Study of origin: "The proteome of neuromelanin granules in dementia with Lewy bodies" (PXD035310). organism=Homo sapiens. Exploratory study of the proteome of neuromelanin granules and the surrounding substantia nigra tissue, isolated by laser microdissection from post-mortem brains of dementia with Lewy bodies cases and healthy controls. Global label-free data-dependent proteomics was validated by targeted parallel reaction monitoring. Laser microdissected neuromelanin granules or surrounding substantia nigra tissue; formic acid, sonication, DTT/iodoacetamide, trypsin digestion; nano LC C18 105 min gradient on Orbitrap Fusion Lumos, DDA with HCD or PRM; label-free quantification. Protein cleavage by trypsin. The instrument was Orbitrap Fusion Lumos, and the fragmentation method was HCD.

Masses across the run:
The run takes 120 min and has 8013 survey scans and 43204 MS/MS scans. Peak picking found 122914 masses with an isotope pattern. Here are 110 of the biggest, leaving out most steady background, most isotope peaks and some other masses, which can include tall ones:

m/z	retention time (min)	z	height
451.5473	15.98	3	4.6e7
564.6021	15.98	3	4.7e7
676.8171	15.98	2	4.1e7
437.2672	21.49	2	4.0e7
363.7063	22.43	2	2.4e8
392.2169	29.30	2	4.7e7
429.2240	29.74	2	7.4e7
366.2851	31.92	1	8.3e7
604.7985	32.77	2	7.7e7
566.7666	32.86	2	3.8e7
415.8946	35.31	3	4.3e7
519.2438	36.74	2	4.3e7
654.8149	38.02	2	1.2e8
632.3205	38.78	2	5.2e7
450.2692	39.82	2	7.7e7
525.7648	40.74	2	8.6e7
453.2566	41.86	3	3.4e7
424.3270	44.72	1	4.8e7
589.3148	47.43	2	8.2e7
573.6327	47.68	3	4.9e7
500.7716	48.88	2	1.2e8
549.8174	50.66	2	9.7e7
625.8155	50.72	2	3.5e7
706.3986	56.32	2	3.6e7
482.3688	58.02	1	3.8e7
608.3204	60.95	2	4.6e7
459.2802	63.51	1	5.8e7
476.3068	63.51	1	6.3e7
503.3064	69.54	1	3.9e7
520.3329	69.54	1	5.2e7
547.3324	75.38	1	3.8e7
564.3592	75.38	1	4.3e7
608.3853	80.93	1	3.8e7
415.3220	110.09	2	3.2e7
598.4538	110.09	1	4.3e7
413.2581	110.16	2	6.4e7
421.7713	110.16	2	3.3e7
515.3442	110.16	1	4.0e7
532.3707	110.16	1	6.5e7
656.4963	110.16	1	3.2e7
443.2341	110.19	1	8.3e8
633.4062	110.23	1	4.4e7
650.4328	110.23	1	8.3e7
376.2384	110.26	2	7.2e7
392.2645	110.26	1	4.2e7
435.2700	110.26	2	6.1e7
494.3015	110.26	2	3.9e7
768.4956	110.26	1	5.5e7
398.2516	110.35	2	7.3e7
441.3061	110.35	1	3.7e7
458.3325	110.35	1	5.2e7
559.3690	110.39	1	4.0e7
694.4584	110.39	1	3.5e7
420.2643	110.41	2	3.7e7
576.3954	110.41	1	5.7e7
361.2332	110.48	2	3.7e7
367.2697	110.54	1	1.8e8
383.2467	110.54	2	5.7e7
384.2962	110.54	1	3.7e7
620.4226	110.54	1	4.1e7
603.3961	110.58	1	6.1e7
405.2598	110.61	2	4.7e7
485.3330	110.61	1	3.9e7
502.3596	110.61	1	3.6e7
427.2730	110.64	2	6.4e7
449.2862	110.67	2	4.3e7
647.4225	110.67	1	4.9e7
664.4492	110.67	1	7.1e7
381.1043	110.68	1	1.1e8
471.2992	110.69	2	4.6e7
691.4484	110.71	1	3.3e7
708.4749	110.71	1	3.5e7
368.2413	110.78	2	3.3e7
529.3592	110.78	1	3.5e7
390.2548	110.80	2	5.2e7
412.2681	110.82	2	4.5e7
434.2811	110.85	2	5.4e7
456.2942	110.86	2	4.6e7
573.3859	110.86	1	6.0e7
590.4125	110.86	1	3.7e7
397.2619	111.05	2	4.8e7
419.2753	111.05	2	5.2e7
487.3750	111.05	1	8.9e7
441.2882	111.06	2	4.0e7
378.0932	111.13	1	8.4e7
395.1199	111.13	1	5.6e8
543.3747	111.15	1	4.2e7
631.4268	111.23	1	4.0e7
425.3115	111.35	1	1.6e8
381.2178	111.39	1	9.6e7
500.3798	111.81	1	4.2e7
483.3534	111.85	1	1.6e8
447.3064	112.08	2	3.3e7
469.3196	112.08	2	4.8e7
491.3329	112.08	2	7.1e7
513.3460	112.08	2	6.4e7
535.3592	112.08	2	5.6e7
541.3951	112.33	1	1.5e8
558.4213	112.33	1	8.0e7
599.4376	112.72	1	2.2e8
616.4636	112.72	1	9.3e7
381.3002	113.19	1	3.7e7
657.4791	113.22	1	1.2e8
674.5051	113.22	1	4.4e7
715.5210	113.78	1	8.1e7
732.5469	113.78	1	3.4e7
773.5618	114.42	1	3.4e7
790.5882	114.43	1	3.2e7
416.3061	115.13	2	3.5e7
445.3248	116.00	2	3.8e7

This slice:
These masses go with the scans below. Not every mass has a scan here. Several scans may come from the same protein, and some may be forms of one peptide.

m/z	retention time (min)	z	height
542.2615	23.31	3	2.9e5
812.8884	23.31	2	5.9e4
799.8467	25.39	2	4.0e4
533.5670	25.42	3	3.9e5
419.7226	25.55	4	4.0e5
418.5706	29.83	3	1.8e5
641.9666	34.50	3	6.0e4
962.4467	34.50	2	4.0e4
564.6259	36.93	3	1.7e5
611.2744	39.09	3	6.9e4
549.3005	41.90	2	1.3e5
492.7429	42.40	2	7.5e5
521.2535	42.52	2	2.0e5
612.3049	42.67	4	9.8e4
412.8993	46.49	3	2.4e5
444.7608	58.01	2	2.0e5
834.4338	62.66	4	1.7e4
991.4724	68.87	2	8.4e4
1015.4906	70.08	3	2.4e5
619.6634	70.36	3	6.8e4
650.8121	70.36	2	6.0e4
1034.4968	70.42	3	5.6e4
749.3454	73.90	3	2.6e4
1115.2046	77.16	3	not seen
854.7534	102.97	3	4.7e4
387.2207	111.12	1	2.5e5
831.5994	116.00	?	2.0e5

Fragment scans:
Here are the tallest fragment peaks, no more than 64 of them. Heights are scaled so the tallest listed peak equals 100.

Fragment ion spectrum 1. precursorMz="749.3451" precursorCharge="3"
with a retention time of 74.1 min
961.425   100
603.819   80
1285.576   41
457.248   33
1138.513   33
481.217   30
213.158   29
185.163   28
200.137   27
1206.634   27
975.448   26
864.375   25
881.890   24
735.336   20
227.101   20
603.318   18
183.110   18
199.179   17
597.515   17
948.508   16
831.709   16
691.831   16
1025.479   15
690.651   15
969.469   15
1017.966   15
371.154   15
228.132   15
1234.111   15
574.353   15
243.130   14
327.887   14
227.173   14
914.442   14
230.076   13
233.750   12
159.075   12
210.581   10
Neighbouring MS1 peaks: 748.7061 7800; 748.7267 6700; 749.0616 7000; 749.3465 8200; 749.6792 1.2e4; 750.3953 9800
Top candidate: IM(ox)YSHLVDYFPEYDGPQR (0.90)
Peak assignments:
ion	m/z
y4	457.248
y8^2+	481.217
y6	735.336
y7	864.375
y8	961.425
b8	975.448
b9	1138.513
b10	1285.576

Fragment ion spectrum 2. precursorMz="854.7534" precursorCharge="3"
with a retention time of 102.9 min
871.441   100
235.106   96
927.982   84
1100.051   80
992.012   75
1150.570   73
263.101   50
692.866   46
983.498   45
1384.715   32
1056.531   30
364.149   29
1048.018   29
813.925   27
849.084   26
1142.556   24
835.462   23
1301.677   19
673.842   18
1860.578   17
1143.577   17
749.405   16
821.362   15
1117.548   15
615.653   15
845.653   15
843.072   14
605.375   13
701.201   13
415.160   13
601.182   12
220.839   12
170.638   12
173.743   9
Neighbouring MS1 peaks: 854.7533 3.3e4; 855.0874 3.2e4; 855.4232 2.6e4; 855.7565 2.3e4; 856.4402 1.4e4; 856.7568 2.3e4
Top candidate: DFTSEQIDEILQNH(cam)TEIVFAR (0.70); or anything else (0.30)
Peak assignments:
ion	m/z
a2	235.106
b2	263.101
b3	364.149
y5	605.375
y11^2+	692.866
y12^2+	749.405
y13^2+	813.925
b7	821.362
y7	835.462
y14^2+	871.441
y15^2+	927.982
y16-NH3^2+	983.498
y16^2+	992.012
y17-NH3^2+	1048.018
y17^2+	1056.531
y18^2+	1100.051
y9	1143.577
y19^2+	1150.570
y11	1384.715

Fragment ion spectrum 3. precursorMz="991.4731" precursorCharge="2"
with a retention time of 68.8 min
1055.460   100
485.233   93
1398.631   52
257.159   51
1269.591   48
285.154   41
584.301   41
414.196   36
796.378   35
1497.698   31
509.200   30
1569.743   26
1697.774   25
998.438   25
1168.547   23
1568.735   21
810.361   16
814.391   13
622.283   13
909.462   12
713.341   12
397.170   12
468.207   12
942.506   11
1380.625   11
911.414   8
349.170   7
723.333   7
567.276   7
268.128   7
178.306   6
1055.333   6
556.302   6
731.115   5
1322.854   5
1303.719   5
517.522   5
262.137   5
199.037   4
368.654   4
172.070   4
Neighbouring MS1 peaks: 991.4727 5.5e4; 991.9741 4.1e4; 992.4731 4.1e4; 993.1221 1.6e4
Top candidate: (cam)-NLEAVETLGSTSTIC(cam)SDK (0.70); or anything else (0.30)
Peak assignments:
ion	m/z
b1	172.070
a2	257.159
y2	262.137
b2-NH3	268.128
b2	285.154
y3	349.170
b3-NH3	397.170
b3	414.196
b4-NH3	468.207
b4	485.233
y4	509.200
a5	556.302
b5-NH3	567.276
b5	584.301
y5	622.283
b6	713.341
y6	723.333
b7-H2O	796.378
y7	810.361
b7	814.391
b8-H2O	909.462
y8	911.414
y9	998.438
y10	1055.460
y11	1168.547
y12	1269.591
y13-H2O	1380.625
y13	1398.631
y14	1497.698
y15	1568.735
y15 iso1	1569.743
y16	1697.774

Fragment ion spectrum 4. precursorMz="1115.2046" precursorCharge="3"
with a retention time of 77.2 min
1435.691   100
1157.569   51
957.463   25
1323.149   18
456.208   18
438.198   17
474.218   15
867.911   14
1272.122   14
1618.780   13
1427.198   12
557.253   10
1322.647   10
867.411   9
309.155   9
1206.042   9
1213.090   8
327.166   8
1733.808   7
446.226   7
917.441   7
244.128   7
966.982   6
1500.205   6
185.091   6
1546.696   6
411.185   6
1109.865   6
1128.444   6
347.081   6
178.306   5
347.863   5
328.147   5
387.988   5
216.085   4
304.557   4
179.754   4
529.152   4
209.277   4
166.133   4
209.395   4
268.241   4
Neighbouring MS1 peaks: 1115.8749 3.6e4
Top candidate: AATTEPETTQPEGVVVN(deam)GREEEQTAEEILSK (0.90)
Peak assignments:
ion	m/z
b3	244.128
b4-H2O	327.166
internal TEP	328.147
a5	446.226
b5-H2O	456.208
b5	474.218
internal PETTQ	557.253
y15^2+	867.411
y15^2+ iso1	867.911
y17-H2O^2+	957.463
y21^2+	1157.569
y22-NH3^2+	1213.090
y23^2+	1272.122
y24^2+	1322.647
y24^2+ iso1	1323.149
y26^2+	1435.691
y27^2+	1500.205
y14	1618.780
y15	1733.808

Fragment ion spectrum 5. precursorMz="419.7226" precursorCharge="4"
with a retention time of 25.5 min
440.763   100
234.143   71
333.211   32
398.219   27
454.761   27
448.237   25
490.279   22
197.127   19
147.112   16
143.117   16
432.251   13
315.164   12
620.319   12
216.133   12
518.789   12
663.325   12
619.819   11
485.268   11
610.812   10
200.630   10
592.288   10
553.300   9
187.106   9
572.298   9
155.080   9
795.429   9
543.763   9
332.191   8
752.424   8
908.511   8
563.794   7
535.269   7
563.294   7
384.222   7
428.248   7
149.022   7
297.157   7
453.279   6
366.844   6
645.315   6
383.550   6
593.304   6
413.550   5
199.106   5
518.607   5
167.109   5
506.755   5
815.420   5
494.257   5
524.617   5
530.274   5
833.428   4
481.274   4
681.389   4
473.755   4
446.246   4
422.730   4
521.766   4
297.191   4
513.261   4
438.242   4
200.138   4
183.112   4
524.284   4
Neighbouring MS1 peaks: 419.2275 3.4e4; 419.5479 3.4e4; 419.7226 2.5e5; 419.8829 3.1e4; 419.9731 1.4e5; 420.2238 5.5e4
Top candidate: none found

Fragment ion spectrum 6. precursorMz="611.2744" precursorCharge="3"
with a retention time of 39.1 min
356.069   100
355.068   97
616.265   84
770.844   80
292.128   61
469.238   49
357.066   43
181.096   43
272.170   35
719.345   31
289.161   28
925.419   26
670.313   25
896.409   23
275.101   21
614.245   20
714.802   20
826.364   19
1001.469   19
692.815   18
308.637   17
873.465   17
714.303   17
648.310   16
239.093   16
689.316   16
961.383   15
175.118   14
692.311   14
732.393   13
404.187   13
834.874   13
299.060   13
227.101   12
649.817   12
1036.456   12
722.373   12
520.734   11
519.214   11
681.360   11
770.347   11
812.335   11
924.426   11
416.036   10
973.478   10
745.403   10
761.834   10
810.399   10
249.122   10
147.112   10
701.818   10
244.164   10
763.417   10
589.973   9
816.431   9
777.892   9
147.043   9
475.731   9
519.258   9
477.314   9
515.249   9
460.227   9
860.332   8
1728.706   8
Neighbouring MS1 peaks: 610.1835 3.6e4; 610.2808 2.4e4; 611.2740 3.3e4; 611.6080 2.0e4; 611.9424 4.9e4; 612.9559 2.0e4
Top candidate: YQLSIHETEDPN(deam)DNR (0.99)
Peak assignments:
ion	m/z
y1	175.118
b2-NH3	275.101
y2	289.161
b2	292.128
y5^2+	308.637
y3	404.187
y4	519.214
y10^2+	614.245
y5	616.265
y12^2+	714.303
y12^2+ iso1	714.802
y13-H2O^2+	761.834
y13^2+	770.844
y14-NH3^2+	826.364
y14^2+	834.874
y7	860.332
y8	961.383

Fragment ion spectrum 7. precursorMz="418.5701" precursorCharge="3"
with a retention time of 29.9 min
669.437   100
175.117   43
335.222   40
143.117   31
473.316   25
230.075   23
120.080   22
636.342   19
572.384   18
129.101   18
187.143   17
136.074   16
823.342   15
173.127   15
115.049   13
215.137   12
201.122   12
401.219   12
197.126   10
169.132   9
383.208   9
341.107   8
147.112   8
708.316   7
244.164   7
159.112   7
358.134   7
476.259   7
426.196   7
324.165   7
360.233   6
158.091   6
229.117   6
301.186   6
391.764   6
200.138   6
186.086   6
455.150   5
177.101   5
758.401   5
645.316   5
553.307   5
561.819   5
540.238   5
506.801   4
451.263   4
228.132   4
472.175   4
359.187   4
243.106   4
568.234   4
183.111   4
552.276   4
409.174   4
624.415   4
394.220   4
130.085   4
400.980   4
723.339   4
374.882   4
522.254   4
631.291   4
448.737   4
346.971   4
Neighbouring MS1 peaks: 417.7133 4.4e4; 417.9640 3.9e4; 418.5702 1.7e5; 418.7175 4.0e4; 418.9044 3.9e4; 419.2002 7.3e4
Top candidate: GGQDNIPVLK(cam)R (0.90)
Peak assignments:
ion	m/z
b2	115.049
y1-NH3	158.091
internal PV-CO	169.132
y1	175.117
internal GQ	186.086
internal PV	197.126
internal NI-CO	200.138
internal NI	228.132
internal DN	230.075
b3	243.106
y5^2+	335.222
b4-NH3	341.107
b4	358.134
y2	360.233
y6^2+	391.764
b5-NH3	455.150
b5	472.175
y3	473.316
b6-NH3	568.234
y4	572.384
y5	669.437

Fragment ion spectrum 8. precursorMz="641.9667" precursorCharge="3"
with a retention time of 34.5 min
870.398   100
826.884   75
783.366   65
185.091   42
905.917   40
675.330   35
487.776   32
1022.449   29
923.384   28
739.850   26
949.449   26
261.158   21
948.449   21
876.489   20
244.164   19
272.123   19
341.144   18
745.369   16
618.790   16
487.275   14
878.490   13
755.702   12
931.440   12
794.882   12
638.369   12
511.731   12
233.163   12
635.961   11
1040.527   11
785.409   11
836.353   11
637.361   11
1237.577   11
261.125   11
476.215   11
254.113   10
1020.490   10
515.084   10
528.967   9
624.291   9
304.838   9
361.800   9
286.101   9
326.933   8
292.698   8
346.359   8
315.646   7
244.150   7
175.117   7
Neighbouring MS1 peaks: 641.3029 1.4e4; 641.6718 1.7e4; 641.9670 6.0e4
Top candidate: (ac)-AASSSEISEM(ox)KGVEESPK (0.99)
Peak assignments:
ion	m/z
b2	185.091
y2	244.164
b3-H2O	254.113
b3	272.123
b4-H2O	341.144
y11^2+	618.790
precursor-H2O^3+	635.961
y12^2+	675.330
y13^2+	739.850
y7	745.369
y14^2+	783.366
y15-CH4SO^2+	794.882
y15^2+	826.884
y16^2+	870.398
y17^2+	905.917
y9	1020.490

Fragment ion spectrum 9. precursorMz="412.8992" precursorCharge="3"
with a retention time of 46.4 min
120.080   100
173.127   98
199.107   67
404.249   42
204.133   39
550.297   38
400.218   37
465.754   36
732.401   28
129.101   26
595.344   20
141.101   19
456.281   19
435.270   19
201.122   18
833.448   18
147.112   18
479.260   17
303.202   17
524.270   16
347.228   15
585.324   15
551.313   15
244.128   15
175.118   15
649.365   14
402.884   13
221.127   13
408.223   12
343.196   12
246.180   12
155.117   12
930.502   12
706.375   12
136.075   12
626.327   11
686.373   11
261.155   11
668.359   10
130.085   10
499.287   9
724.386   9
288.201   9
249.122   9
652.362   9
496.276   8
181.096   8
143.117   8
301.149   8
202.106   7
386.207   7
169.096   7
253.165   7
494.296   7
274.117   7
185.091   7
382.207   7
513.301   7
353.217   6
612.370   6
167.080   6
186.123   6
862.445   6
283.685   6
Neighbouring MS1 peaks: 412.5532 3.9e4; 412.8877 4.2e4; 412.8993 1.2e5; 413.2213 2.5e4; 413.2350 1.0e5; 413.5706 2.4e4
Top candidate: unassigned

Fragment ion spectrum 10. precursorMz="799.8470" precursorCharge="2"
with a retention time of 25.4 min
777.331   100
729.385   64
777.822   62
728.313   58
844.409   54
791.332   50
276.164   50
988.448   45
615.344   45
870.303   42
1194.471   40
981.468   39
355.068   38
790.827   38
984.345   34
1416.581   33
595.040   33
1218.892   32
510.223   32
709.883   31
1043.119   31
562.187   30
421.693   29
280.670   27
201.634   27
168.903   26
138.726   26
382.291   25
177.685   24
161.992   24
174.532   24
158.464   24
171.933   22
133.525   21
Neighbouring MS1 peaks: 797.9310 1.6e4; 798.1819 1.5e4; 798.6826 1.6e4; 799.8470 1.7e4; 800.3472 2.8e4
Top candidate: (cam)-SPDC(cam)THDNPLETR (0.60); or SPD(cam)C(cam)THDNPLETR (0.05); or anything else (0.35)
Peak assignments (first sequence):
ion	m/z
y2	276.164
y5	615.344
y6	729.385
precursor-H2O^2+	790.827
precursor-NH3^2+	791.332
y7	844.409
b7	870.303
y8	981.468
b8	984.345
b10	1194.471

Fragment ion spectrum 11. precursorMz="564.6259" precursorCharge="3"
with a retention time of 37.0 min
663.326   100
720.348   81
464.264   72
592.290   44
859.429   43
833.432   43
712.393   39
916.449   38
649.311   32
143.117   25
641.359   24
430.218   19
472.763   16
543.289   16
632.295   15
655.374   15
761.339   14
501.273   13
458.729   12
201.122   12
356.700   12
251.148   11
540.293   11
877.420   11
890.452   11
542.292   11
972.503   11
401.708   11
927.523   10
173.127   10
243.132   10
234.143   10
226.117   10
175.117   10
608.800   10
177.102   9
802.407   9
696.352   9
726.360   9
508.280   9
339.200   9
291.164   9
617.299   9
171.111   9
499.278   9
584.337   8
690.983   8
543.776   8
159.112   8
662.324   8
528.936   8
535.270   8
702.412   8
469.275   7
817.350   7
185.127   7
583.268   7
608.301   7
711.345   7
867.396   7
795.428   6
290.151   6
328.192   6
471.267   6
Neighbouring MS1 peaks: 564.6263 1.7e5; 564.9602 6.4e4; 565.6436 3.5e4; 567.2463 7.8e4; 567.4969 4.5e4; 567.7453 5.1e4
Top candidate: (cam)-KADIGVAM(ox)GIAGSDVSK (0.35); or K(cam)ADIGVAM(ox)GIAGSDVSK (0.20); or KAD(cam)IGVAM(ox)GIAGSDVSK (0.15); or anything else (0.30)
Peak assignments (first sequence):
ion	m/z
y2	234.143
b7^2+	356.700
b8^2+	430.218
b9^2+	458.729
y5	535.270
b5	542.292
precursor-CH4SO^3+	543.289
y6	592.290
b6	641.359
y7	663.326
b7	712.393
b8-CH4SO	795.428
y9	833.432
b8	859.429
b9	916.449

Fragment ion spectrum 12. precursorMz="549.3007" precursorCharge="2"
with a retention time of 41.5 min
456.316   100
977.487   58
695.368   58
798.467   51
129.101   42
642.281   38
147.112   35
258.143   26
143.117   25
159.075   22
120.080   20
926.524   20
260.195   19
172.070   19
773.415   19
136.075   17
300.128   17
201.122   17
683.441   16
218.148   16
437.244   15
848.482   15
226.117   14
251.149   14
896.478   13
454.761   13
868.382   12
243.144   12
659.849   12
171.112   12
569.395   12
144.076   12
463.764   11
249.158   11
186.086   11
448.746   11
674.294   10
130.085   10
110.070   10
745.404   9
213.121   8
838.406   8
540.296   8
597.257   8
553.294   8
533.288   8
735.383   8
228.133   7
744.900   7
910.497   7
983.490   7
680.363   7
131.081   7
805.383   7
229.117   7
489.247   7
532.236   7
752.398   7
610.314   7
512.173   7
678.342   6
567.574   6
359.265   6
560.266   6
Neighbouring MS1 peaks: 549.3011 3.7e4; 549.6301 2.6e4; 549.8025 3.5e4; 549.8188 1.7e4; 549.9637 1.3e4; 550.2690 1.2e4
Top candidate: (cam)-GGQDNIPVLK (0.65); or anything else (0.35)
Peak assignments:
ion	m/z
y1-H2O	129.101
y1-NH3	130.085
a2	144.076
y1	147.112
b2	172.070
y2	260.195
b3	300.128
y3	359.265
y8-H2O^2+	454.761
y4	456.316
y8^2+	463.764
b5-NH3	512.173
precursor-H2O^2+	540.296
y5	569.395
b6	642.281
y6	683.441
y7	798.467
b8	838.406
y8	926.524

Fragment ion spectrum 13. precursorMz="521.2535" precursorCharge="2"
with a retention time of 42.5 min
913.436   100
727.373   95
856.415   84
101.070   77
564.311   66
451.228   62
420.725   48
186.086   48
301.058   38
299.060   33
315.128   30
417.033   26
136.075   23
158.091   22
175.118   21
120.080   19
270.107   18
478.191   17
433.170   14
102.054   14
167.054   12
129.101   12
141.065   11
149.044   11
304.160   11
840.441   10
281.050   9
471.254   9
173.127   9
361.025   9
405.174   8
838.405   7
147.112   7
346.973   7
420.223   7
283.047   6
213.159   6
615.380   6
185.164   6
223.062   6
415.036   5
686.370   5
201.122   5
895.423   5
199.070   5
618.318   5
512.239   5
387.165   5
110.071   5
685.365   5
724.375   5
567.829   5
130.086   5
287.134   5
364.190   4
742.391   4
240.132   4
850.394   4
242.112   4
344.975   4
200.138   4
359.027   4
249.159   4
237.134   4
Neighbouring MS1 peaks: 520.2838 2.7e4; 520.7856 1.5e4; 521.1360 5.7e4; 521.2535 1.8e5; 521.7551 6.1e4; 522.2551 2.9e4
Top candidate: (cam)-AGEYIFER (0.90)
Peak assignments:
ion	m/z
a1	101.070
imm E	102.054
imm F	120.080
imm Y	136.075
a2	158.091
y1	175.118
b2	186.086
a3	287.134
y2	304.160
b3	315.128
y5^2+	364.190
y3	451.228
b4	478.191
y4	564.311
y5	727.373
y6-H2O	838.405
y6	856.415
y7-H2O	895.423
y7	913.436

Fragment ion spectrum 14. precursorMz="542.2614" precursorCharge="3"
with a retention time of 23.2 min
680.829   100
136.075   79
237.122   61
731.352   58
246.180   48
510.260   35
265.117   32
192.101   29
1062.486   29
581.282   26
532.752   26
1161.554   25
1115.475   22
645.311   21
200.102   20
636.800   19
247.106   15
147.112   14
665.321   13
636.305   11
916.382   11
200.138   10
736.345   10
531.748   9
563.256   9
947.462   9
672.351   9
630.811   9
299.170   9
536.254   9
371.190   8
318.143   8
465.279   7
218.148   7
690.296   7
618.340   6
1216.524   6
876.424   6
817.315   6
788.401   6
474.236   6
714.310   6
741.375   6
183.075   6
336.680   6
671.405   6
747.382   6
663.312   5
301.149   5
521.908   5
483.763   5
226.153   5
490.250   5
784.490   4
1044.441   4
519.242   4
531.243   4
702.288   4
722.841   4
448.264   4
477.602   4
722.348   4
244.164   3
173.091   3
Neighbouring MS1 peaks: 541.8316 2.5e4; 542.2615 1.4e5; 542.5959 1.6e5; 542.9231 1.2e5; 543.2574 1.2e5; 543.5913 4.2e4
Top candidate: YTAQVDAEEKEDVK (0.99)
Peak assignments:
ion	m/z
imm Y	136.075
y1	147.112
internal TA	173.091
internal AQ	200.102
a2	237.122
y2	246.180
b2-H2O	247.106
b2	265.117
internal AQV	299.170
internal TAQ	301.149
b3-H2O	318.143
y8^2+	474.236
y4	490.250
y9^2+	531.748
precursor-H2O^3+	536.254
y10^2+	581.282
y5	618.340
y11-H2O^2+	636.305
y11-NH3^2+	636.800
y11^2+	645.311
y12^2+	680.829
b12^2+	690.296
y13-H2O^2+	722.348
y13-NH3^2+	722.841
y13^2+	731.352
y6	747.382
y7	876.424
y8	947.462
y9	1062.486
y10	1161.554

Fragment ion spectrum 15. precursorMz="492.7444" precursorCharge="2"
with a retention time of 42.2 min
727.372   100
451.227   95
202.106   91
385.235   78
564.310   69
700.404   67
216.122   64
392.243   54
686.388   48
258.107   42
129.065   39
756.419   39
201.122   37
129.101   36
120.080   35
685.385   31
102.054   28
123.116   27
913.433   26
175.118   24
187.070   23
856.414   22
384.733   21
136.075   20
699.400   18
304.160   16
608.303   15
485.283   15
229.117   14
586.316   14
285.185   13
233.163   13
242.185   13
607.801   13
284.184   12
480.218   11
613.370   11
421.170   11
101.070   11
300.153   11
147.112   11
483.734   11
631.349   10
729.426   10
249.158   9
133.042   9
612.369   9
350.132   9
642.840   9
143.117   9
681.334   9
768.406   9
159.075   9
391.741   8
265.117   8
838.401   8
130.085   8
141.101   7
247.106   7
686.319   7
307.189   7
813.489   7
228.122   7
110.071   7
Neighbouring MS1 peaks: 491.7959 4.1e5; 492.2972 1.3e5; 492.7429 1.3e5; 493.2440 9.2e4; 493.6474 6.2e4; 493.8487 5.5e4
Relative to scan 13, the neutral mass is about 57.02 Da lighter. Shared peaks include scan 13's y1, y2, y3, y4, y5, y6 and y7. Moved by the same mass: that scan's b2 to 129.065, b3 to 258.107, b4 to 421.170.
Top candidate: AGEYIFER (0.99)
Peak assignments:
ion	m/z
a2	101.070
imm E	102.054
imm F	120.080
b2	129.065
imm Y	136.075
y1	175.118
b3	258.107
y2	304.160
internal GEY	350.132
b4	421.170
y3	451.227
precursor-H2O^2+	483.734
y4	564.310
y5	727.372
y6-H2O	838.401
y6	856.414
y7	913.433

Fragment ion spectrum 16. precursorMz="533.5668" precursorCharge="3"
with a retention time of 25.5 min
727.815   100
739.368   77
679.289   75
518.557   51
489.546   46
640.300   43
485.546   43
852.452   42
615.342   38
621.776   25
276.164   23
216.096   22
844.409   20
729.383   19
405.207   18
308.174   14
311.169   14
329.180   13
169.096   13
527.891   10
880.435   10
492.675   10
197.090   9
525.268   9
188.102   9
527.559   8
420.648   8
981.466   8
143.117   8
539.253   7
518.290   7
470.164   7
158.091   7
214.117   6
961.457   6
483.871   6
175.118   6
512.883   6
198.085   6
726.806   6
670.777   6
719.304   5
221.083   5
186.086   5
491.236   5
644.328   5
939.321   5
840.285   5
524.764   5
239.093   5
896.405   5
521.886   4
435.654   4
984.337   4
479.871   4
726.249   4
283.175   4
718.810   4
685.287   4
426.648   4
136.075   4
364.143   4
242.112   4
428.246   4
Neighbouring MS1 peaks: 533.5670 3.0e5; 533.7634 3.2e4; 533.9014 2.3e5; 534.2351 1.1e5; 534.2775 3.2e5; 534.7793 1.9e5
Top candidate: (cam)-SPDC(cam)THDNPLETR (0.80); or anything else (0.20)
Peak assignments:
ion	m/z
y1-NH3	158.091
y1	175.118
a2	214.117
b2	242.112
y2	276.164
y5^2+	308.174
y3	405.207
b7-H2O^2+	426.648
b7^2+	435.654
y12^3+	485.546
y8^2+	491.236
b8^2+	492.675
y4	518.290
precursor-H2O^3+	527.559
precursor-NH3^3+	527.891
y5	615.342
y10^2+	621.776
y11-NH3^2+	670.777
y11^2+	679.289
y12-H2O^2+	718.810
y12-NH3^2+	719.304
internal PDC(cam)THD	726.249
y12^2+	727.815
y6	729.383
y7	844.409
y8	981.466
b8	984.337

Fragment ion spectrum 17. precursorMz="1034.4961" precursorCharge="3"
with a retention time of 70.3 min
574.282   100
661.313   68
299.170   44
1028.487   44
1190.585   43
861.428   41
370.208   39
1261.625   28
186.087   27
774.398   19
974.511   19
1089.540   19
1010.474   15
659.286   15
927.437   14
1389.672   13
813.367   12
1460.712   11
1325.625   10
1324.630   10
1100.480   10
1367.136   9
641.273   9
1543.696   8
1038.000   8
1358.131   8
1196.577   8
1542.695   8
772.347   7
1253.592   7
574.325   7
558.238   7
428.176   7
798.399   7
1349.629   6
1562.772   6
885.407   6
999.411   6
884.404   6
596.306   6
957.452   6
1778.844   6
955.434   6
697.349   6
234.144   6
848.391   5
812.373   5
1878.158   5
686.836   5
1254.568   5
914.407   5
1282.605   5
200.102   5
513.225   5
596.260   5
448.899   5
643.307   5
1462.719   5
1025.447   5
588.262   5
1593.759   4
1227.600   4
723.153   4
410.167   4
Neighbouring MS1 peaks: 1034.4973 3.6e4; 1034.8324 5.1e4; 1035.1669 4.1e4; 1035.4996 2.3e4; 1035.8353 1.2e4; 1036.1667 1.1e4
Top candidate: (cam)-AGLAPETTETPAGASETAQATDLSLSPGGESK (0.75); or anything else (0.25)
Peak assignments:
ion	m/z
b2	186.087
internal AQ	200.102
y2	234.144
b3	299.170
b4	370.208
internal PGGES	428.176
internal PAGASE	513.225
internal PETTE	558.238
y6	574.282
b6	596.306
y7-H2O	643.307
internal PETTET	659.286
y7	661.313
y14-NH3^2+	686.836
b7	697.349
y8	774.398
b8	798.399
y9	861.428
b9	927.437
y10	974.511
b10-H2O	1010.474
b10	1028.487
y11	1089.540
y12	1190.585
b12	1196.577
b13	1253.592
y13	1261.625
b14	1324.630
b14 iso1	1325.625
y28-NH3^2+	1358.131
y14	1389.672
y15	1460.712

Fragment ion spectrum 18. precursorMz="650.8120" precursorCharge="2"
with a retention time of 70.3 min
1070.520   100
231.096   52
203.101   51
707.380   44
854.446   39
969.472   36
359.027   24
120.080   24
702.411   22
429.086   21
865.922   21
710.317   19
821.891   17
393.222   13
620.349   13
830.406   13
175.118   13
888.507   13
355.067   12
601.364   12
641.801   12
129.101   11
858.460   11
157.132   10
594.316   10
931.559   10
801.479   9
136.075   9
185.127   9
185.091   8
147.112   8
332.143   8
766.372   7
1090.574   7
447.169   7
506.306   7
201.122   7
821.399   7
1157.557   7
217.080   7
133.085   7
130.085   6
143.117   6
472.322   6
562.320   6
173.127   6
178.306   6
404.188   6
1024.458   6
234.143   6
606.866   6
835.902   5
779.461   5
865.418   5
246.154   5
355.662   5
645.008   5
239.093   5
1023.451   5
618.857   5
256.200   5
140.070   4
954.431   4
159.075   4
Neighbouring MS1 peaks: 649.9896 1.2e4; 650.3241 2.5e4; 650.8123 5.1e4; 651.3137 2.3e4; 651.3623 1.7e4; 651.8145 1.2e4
Top candidate: TETDFSNLFAR (0.99)
Peak assignments:
ion	m/z
imm F	120.080
y1	175.118
a2	203.101
internal TD	217.080
b2	231.096
y2	246.154
b3	332.143
y3	393.222
b4	447.169
y4	506.306
y5	620.349
precursor-H2O^2+	641.801
y6	707.380
y7	854.446
y8	969.472
y9	1070.520

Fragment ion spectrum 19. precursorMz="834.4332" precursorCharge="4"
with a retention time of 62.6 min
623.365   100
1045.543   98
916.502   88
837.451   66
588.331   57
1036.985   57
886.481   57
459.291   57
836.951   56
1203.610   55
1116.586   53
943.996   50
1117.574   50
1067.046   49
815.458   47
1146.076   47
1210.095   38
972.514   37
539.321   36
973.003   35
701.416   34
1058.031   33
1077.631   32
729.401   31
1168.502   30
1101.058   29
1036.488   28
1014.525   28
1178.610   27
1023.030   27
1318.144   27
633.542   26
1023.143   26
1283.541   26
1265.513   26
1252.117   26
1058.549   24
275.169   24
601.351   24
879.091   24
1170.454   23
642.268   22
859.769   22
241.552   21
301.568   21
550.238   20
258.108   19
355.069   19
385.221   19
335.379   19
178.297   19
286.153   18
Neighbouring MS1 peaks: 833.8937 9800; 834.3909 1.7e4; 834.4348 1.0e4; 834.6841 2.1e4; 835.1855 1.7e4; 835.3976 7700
Top candidate: KK(cm)PTPIQLNPAPDGSAVNGTSSAETNLEALQK (0.15); or K(cm)KPTPIQLNPAPDGSAVNGTSSAETNLEALQK (0.15); or anything else (0.70)
Peak assignments (first sequence):
ion	m/z
y2	275.169
y5-NH3^2+	286.153
y4	459.291
y5	588.331
y6	701.416
y7	815.458
b16^2+	837.451
y8	916.502
b18^2+	943.996
b19^2+	972.514
b20-NH3^2+	1014.525
b20^2+	1023.030
y21-NH3^2+	1036.488
y21-NH3^2+ iso1	1036.985
y9	1045.543
b21-NH3^2+	1058.031
b22-H2O^2+	1101.058
y10	1116.586
y11	1203.610
b24^2+	1210.095
b25-NH3^2+	1252.117

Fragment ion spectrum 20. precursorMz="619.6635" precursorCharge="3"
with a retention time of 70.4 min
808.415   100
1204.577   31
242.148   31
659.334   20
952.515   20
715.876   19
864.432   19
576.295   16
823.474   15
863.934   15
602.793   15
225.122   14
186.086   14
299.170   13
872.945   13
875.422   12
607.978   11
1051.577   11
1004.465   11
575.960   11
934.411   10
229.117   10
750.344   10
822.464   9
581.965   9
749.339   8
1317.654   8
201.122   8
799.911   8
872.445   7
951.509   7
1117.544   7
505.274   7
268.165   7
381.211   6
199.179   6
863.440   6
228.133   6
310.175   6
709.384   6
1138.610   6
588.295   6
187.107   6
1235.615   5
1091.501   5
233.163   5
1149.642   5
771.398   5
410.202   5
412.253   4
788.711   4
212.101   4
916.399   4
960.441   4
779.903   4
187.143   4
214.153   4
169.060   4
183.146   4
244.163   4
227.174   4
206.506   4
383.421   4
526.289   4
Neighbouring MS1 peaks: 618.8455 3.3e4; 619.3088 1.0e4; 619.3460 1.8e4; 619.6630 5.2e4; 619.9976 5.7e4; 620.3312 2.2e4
Top candidate: LQGQLLSIEHEVEAYK (0.99)
Peak assignments:
ion	m/z
internal QG	186.086
internal LL-CO	199.179
internal LS	201.122
a2	214.153
b2-NH3	225.122
internal LL	227.174
internal EV	229.117
b2	242.148
b3	299.170
y2	310.175
y3	381.211
b4-NH3	410.202
internal GQLL	412.253
y15^3+	581.965
y10^2+	602.793
y11^2+	659.334
y12^2+	715.876
y13-NH3^2+	771.398
y13^2+	779.903
y14^2+	808.415
y15-H2O^2+	863.440
y15-NH3^2+	863.934
y15-NH3^2+ iso1	864.432
y15^2+	872.445
y15^2+ iso1	872.945
y7	875.422
y8	1004.465
y9	1117.544
y10	1204.577
y11	1317.654

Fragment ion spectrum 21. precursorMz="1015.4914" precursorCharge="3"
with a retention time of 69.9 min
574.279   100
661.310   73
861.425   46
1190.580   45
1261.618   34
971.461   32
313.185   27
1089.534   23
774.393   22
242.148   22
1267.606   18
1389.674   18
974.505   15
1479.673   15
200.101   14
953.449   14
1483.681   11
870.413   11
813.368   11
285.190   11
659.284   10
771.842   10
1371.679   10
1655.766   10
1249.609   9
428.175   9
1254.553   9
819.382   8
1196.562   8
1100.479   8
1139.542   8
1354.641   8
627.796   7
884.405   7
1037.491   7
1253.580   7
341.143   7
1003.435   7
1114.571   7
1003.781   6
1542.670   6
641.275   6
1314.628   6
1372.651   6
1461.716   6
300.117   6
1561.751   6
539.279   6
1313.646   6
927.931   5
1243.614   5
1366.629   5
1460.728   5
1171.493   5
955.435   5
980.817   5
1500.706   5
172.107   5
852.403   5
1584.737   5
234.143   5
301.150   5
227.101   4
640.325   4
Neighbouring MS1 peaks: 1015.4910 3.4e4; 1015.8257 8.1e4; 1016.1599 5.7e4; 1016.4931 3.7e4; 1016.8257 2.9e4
Top candidate: AGLAPETTETPAGASETAQATDLSLSPGGESK (0.99)
Peak assignments:
ion	m/z
internal AQ-CO	172.107
internal AQ	200.101
internal PE	227.101
y2	234.143
b3	242.148
a4	285.190
internal TAQ	301.150
b4	313.185
internal PGGE	341.143
internal PGGES	428.175
b6	539.279
y6	574.279
b7	640.325
internal PETTET	659.284
y7	661.310
y8	774.393
b9-H2O	852.403
y9	861.425
b9	870.413
y20^2+	953.449
b10	971.461
y10	974.505
y22^2+	1037.491
y11	1089.534
b12	1139.542
y12	1190.580
b13	1196.562
y13-H2O	1243.614
y26^2+	1253.580
y13	1261.618
b14	1267.606
b15	1354.641
y28^2+	1366.629
y14-NH3	1372.651
y14	1389.674
b16	1483.681
y16	1561.751
b17	1584.737
b18	1655.766

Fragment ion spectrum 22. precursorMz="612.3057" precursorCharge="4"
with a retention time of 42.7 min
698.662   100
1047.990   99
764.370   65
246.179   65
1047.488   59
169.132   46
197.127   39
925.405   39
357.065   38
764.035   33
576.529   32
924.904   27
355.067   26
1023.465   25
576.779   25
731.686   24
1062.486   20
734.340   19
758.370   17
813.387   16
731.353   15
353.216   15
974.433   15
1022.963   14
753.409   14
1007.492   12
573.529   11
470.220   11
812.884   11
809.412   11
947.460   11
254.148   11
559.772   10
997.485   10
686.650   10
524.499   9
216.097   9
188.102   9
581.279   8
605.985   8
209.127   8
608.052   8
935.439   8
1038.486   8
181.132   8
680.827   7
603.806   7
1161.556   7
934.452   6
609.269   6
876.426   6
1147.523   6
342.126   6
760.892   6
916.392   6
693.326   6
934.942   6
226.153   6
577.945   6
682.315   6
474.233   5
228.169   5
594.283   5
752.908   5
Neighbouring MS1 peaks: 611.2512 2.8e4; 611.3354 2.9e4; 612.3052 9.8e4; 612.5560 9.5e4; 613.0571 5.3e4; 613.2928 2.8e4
Compared with scan 14, this peptide measures about 821.43 Da heavier. Shared peaks include scan 14's y7, y8, y8^2+, y9, y10, y10^2+, y12^2+ and y13^2+.
Top candidate: (cam)-VPVPEDKYTAQVDAEEKEDVK (0.80); or anything else (0.20)
Peak assignments:
ion	m/z
a2	226.153
y2-H2O	228.169
y2	246.179
b2	254.148
internal PED	342.126
b3	353.216
internal PEDK	470.220
y8^2+	474.233
y10^2+	581.279
y12^2+	680.827
y18^3+	698.662
y13^2+	731.353
y19^3+	731.686
b19^3+	734.340
y20^3+	764.035
y20^3+ iso1	764.370
y14^2+	812.884
y14^2+ iso1	813.387
y7	876.426
y8	947.460
y18-H2O^2+	1038.486
y18^2+	1047.488
y18^2+ iso1	1047.990
y9	1062.486
y10	1161.556

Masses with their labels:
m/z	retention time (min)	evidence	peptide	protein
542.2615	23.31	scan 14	YTAQVDAEEKEDVK	ATP5PD
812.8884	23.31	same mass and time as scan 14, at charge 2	YTAQVDAEEKEDVK	ATP5PD
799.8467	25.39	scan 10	(cam)-SPDC(cam)THDNPLETR (uncertain)	ATP1A3, if the peptide is right
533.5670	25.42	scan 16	(cam)-SPDC(cam)THDNPLETR (uncertain)	ATP1A3, if the peptide is right
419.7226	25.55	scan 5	not assigned	-
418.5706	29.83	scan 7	GGQDNIPVLK(cam)R	ATP1A3
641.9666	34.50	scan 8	(ac)-AASSSEISEM(ox)KGVEESPK	PRRT2
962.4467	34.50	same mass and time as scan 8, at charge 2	(ac)-AASSSEISEM(ox)KGVEESPK	PRRT2
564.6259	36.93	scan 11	(cam)-KADIGVAM(ox)GIAGSDVSK (only a guess)	ATP1A3 (or a close relative), if the peptide is right
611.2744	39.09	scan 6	YQLSIHETEDPN(deam)DNR	ATP1A3
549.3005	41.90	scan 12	(cam)-GGQDNIPVLK (uncertain)	ATP1A3, if the peptide is right
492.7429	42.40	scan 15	AGEYIFER	ALDH6A1
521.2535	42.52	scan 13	(cam)-AGEYIFER	ALDH6A1
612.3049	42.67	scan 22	(cam)-VPVPEDKYTAQVDAEEKEDVK (uncertain)	ATP5PD, if the peptide is right
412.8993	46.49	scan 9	not assigned	-
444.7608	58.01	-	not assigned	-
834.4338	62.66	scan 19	KK(cm)PTPIQLNPAPDGSAVNGTSSAETNLEALQK (only a guess)	MAP2K1, if the peptide is right
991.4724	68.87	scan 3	(cam)-NLEAVETLGSTSTIC(cam)SDK (uncertain)	ATP1A3 (or a close relative), if the peptide is right
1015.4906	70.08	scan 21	AGLAPETTETPAGASETAQATDLSLSPGGESK	PRRT2
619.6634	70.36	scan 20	LQGQLLSIEHEVEAYK	DNM3
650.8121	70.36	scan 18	TETDFSNLFAR	GAD1
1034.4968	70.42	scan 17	(cam)-AGLAPETTETPAGASETAQATDLSLSPGGESK (uncertain)	PRRT2, if the peptide is right
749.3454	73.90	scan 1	IM(ox)YSHLVDYFPEYDGPQR	GNAQ
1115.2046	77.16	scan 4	AATTEPETTQPEGVVVN(deam)GREEEQTAEEILSK	ADD2
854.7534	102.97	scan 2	DFTSEQIDEILQNH(cam)TEIVFAR (uncertain)	ATP1A3, if the peptide is right
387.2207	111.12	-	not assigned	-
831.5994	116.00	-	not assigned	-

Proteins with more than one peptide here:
- Scans 6 and 7: 2 peptides of Sodium/potassium-transporting ATPase subunit alpha-3 (ATP1A3, P13637). These scans cover residues 425-435 and 478-492 of its 1013 residues. Scans 2, 3, 10, 11, 12 and 16 may belong here too.
- Scans 8 and 21: 2 peptides of Proline-rich transmembrane protein 2 (PRRT2, Q7Z6L0). These scans cover residues 2-19 and 65-96 of its 340 residues. Scan 17 may belong here too.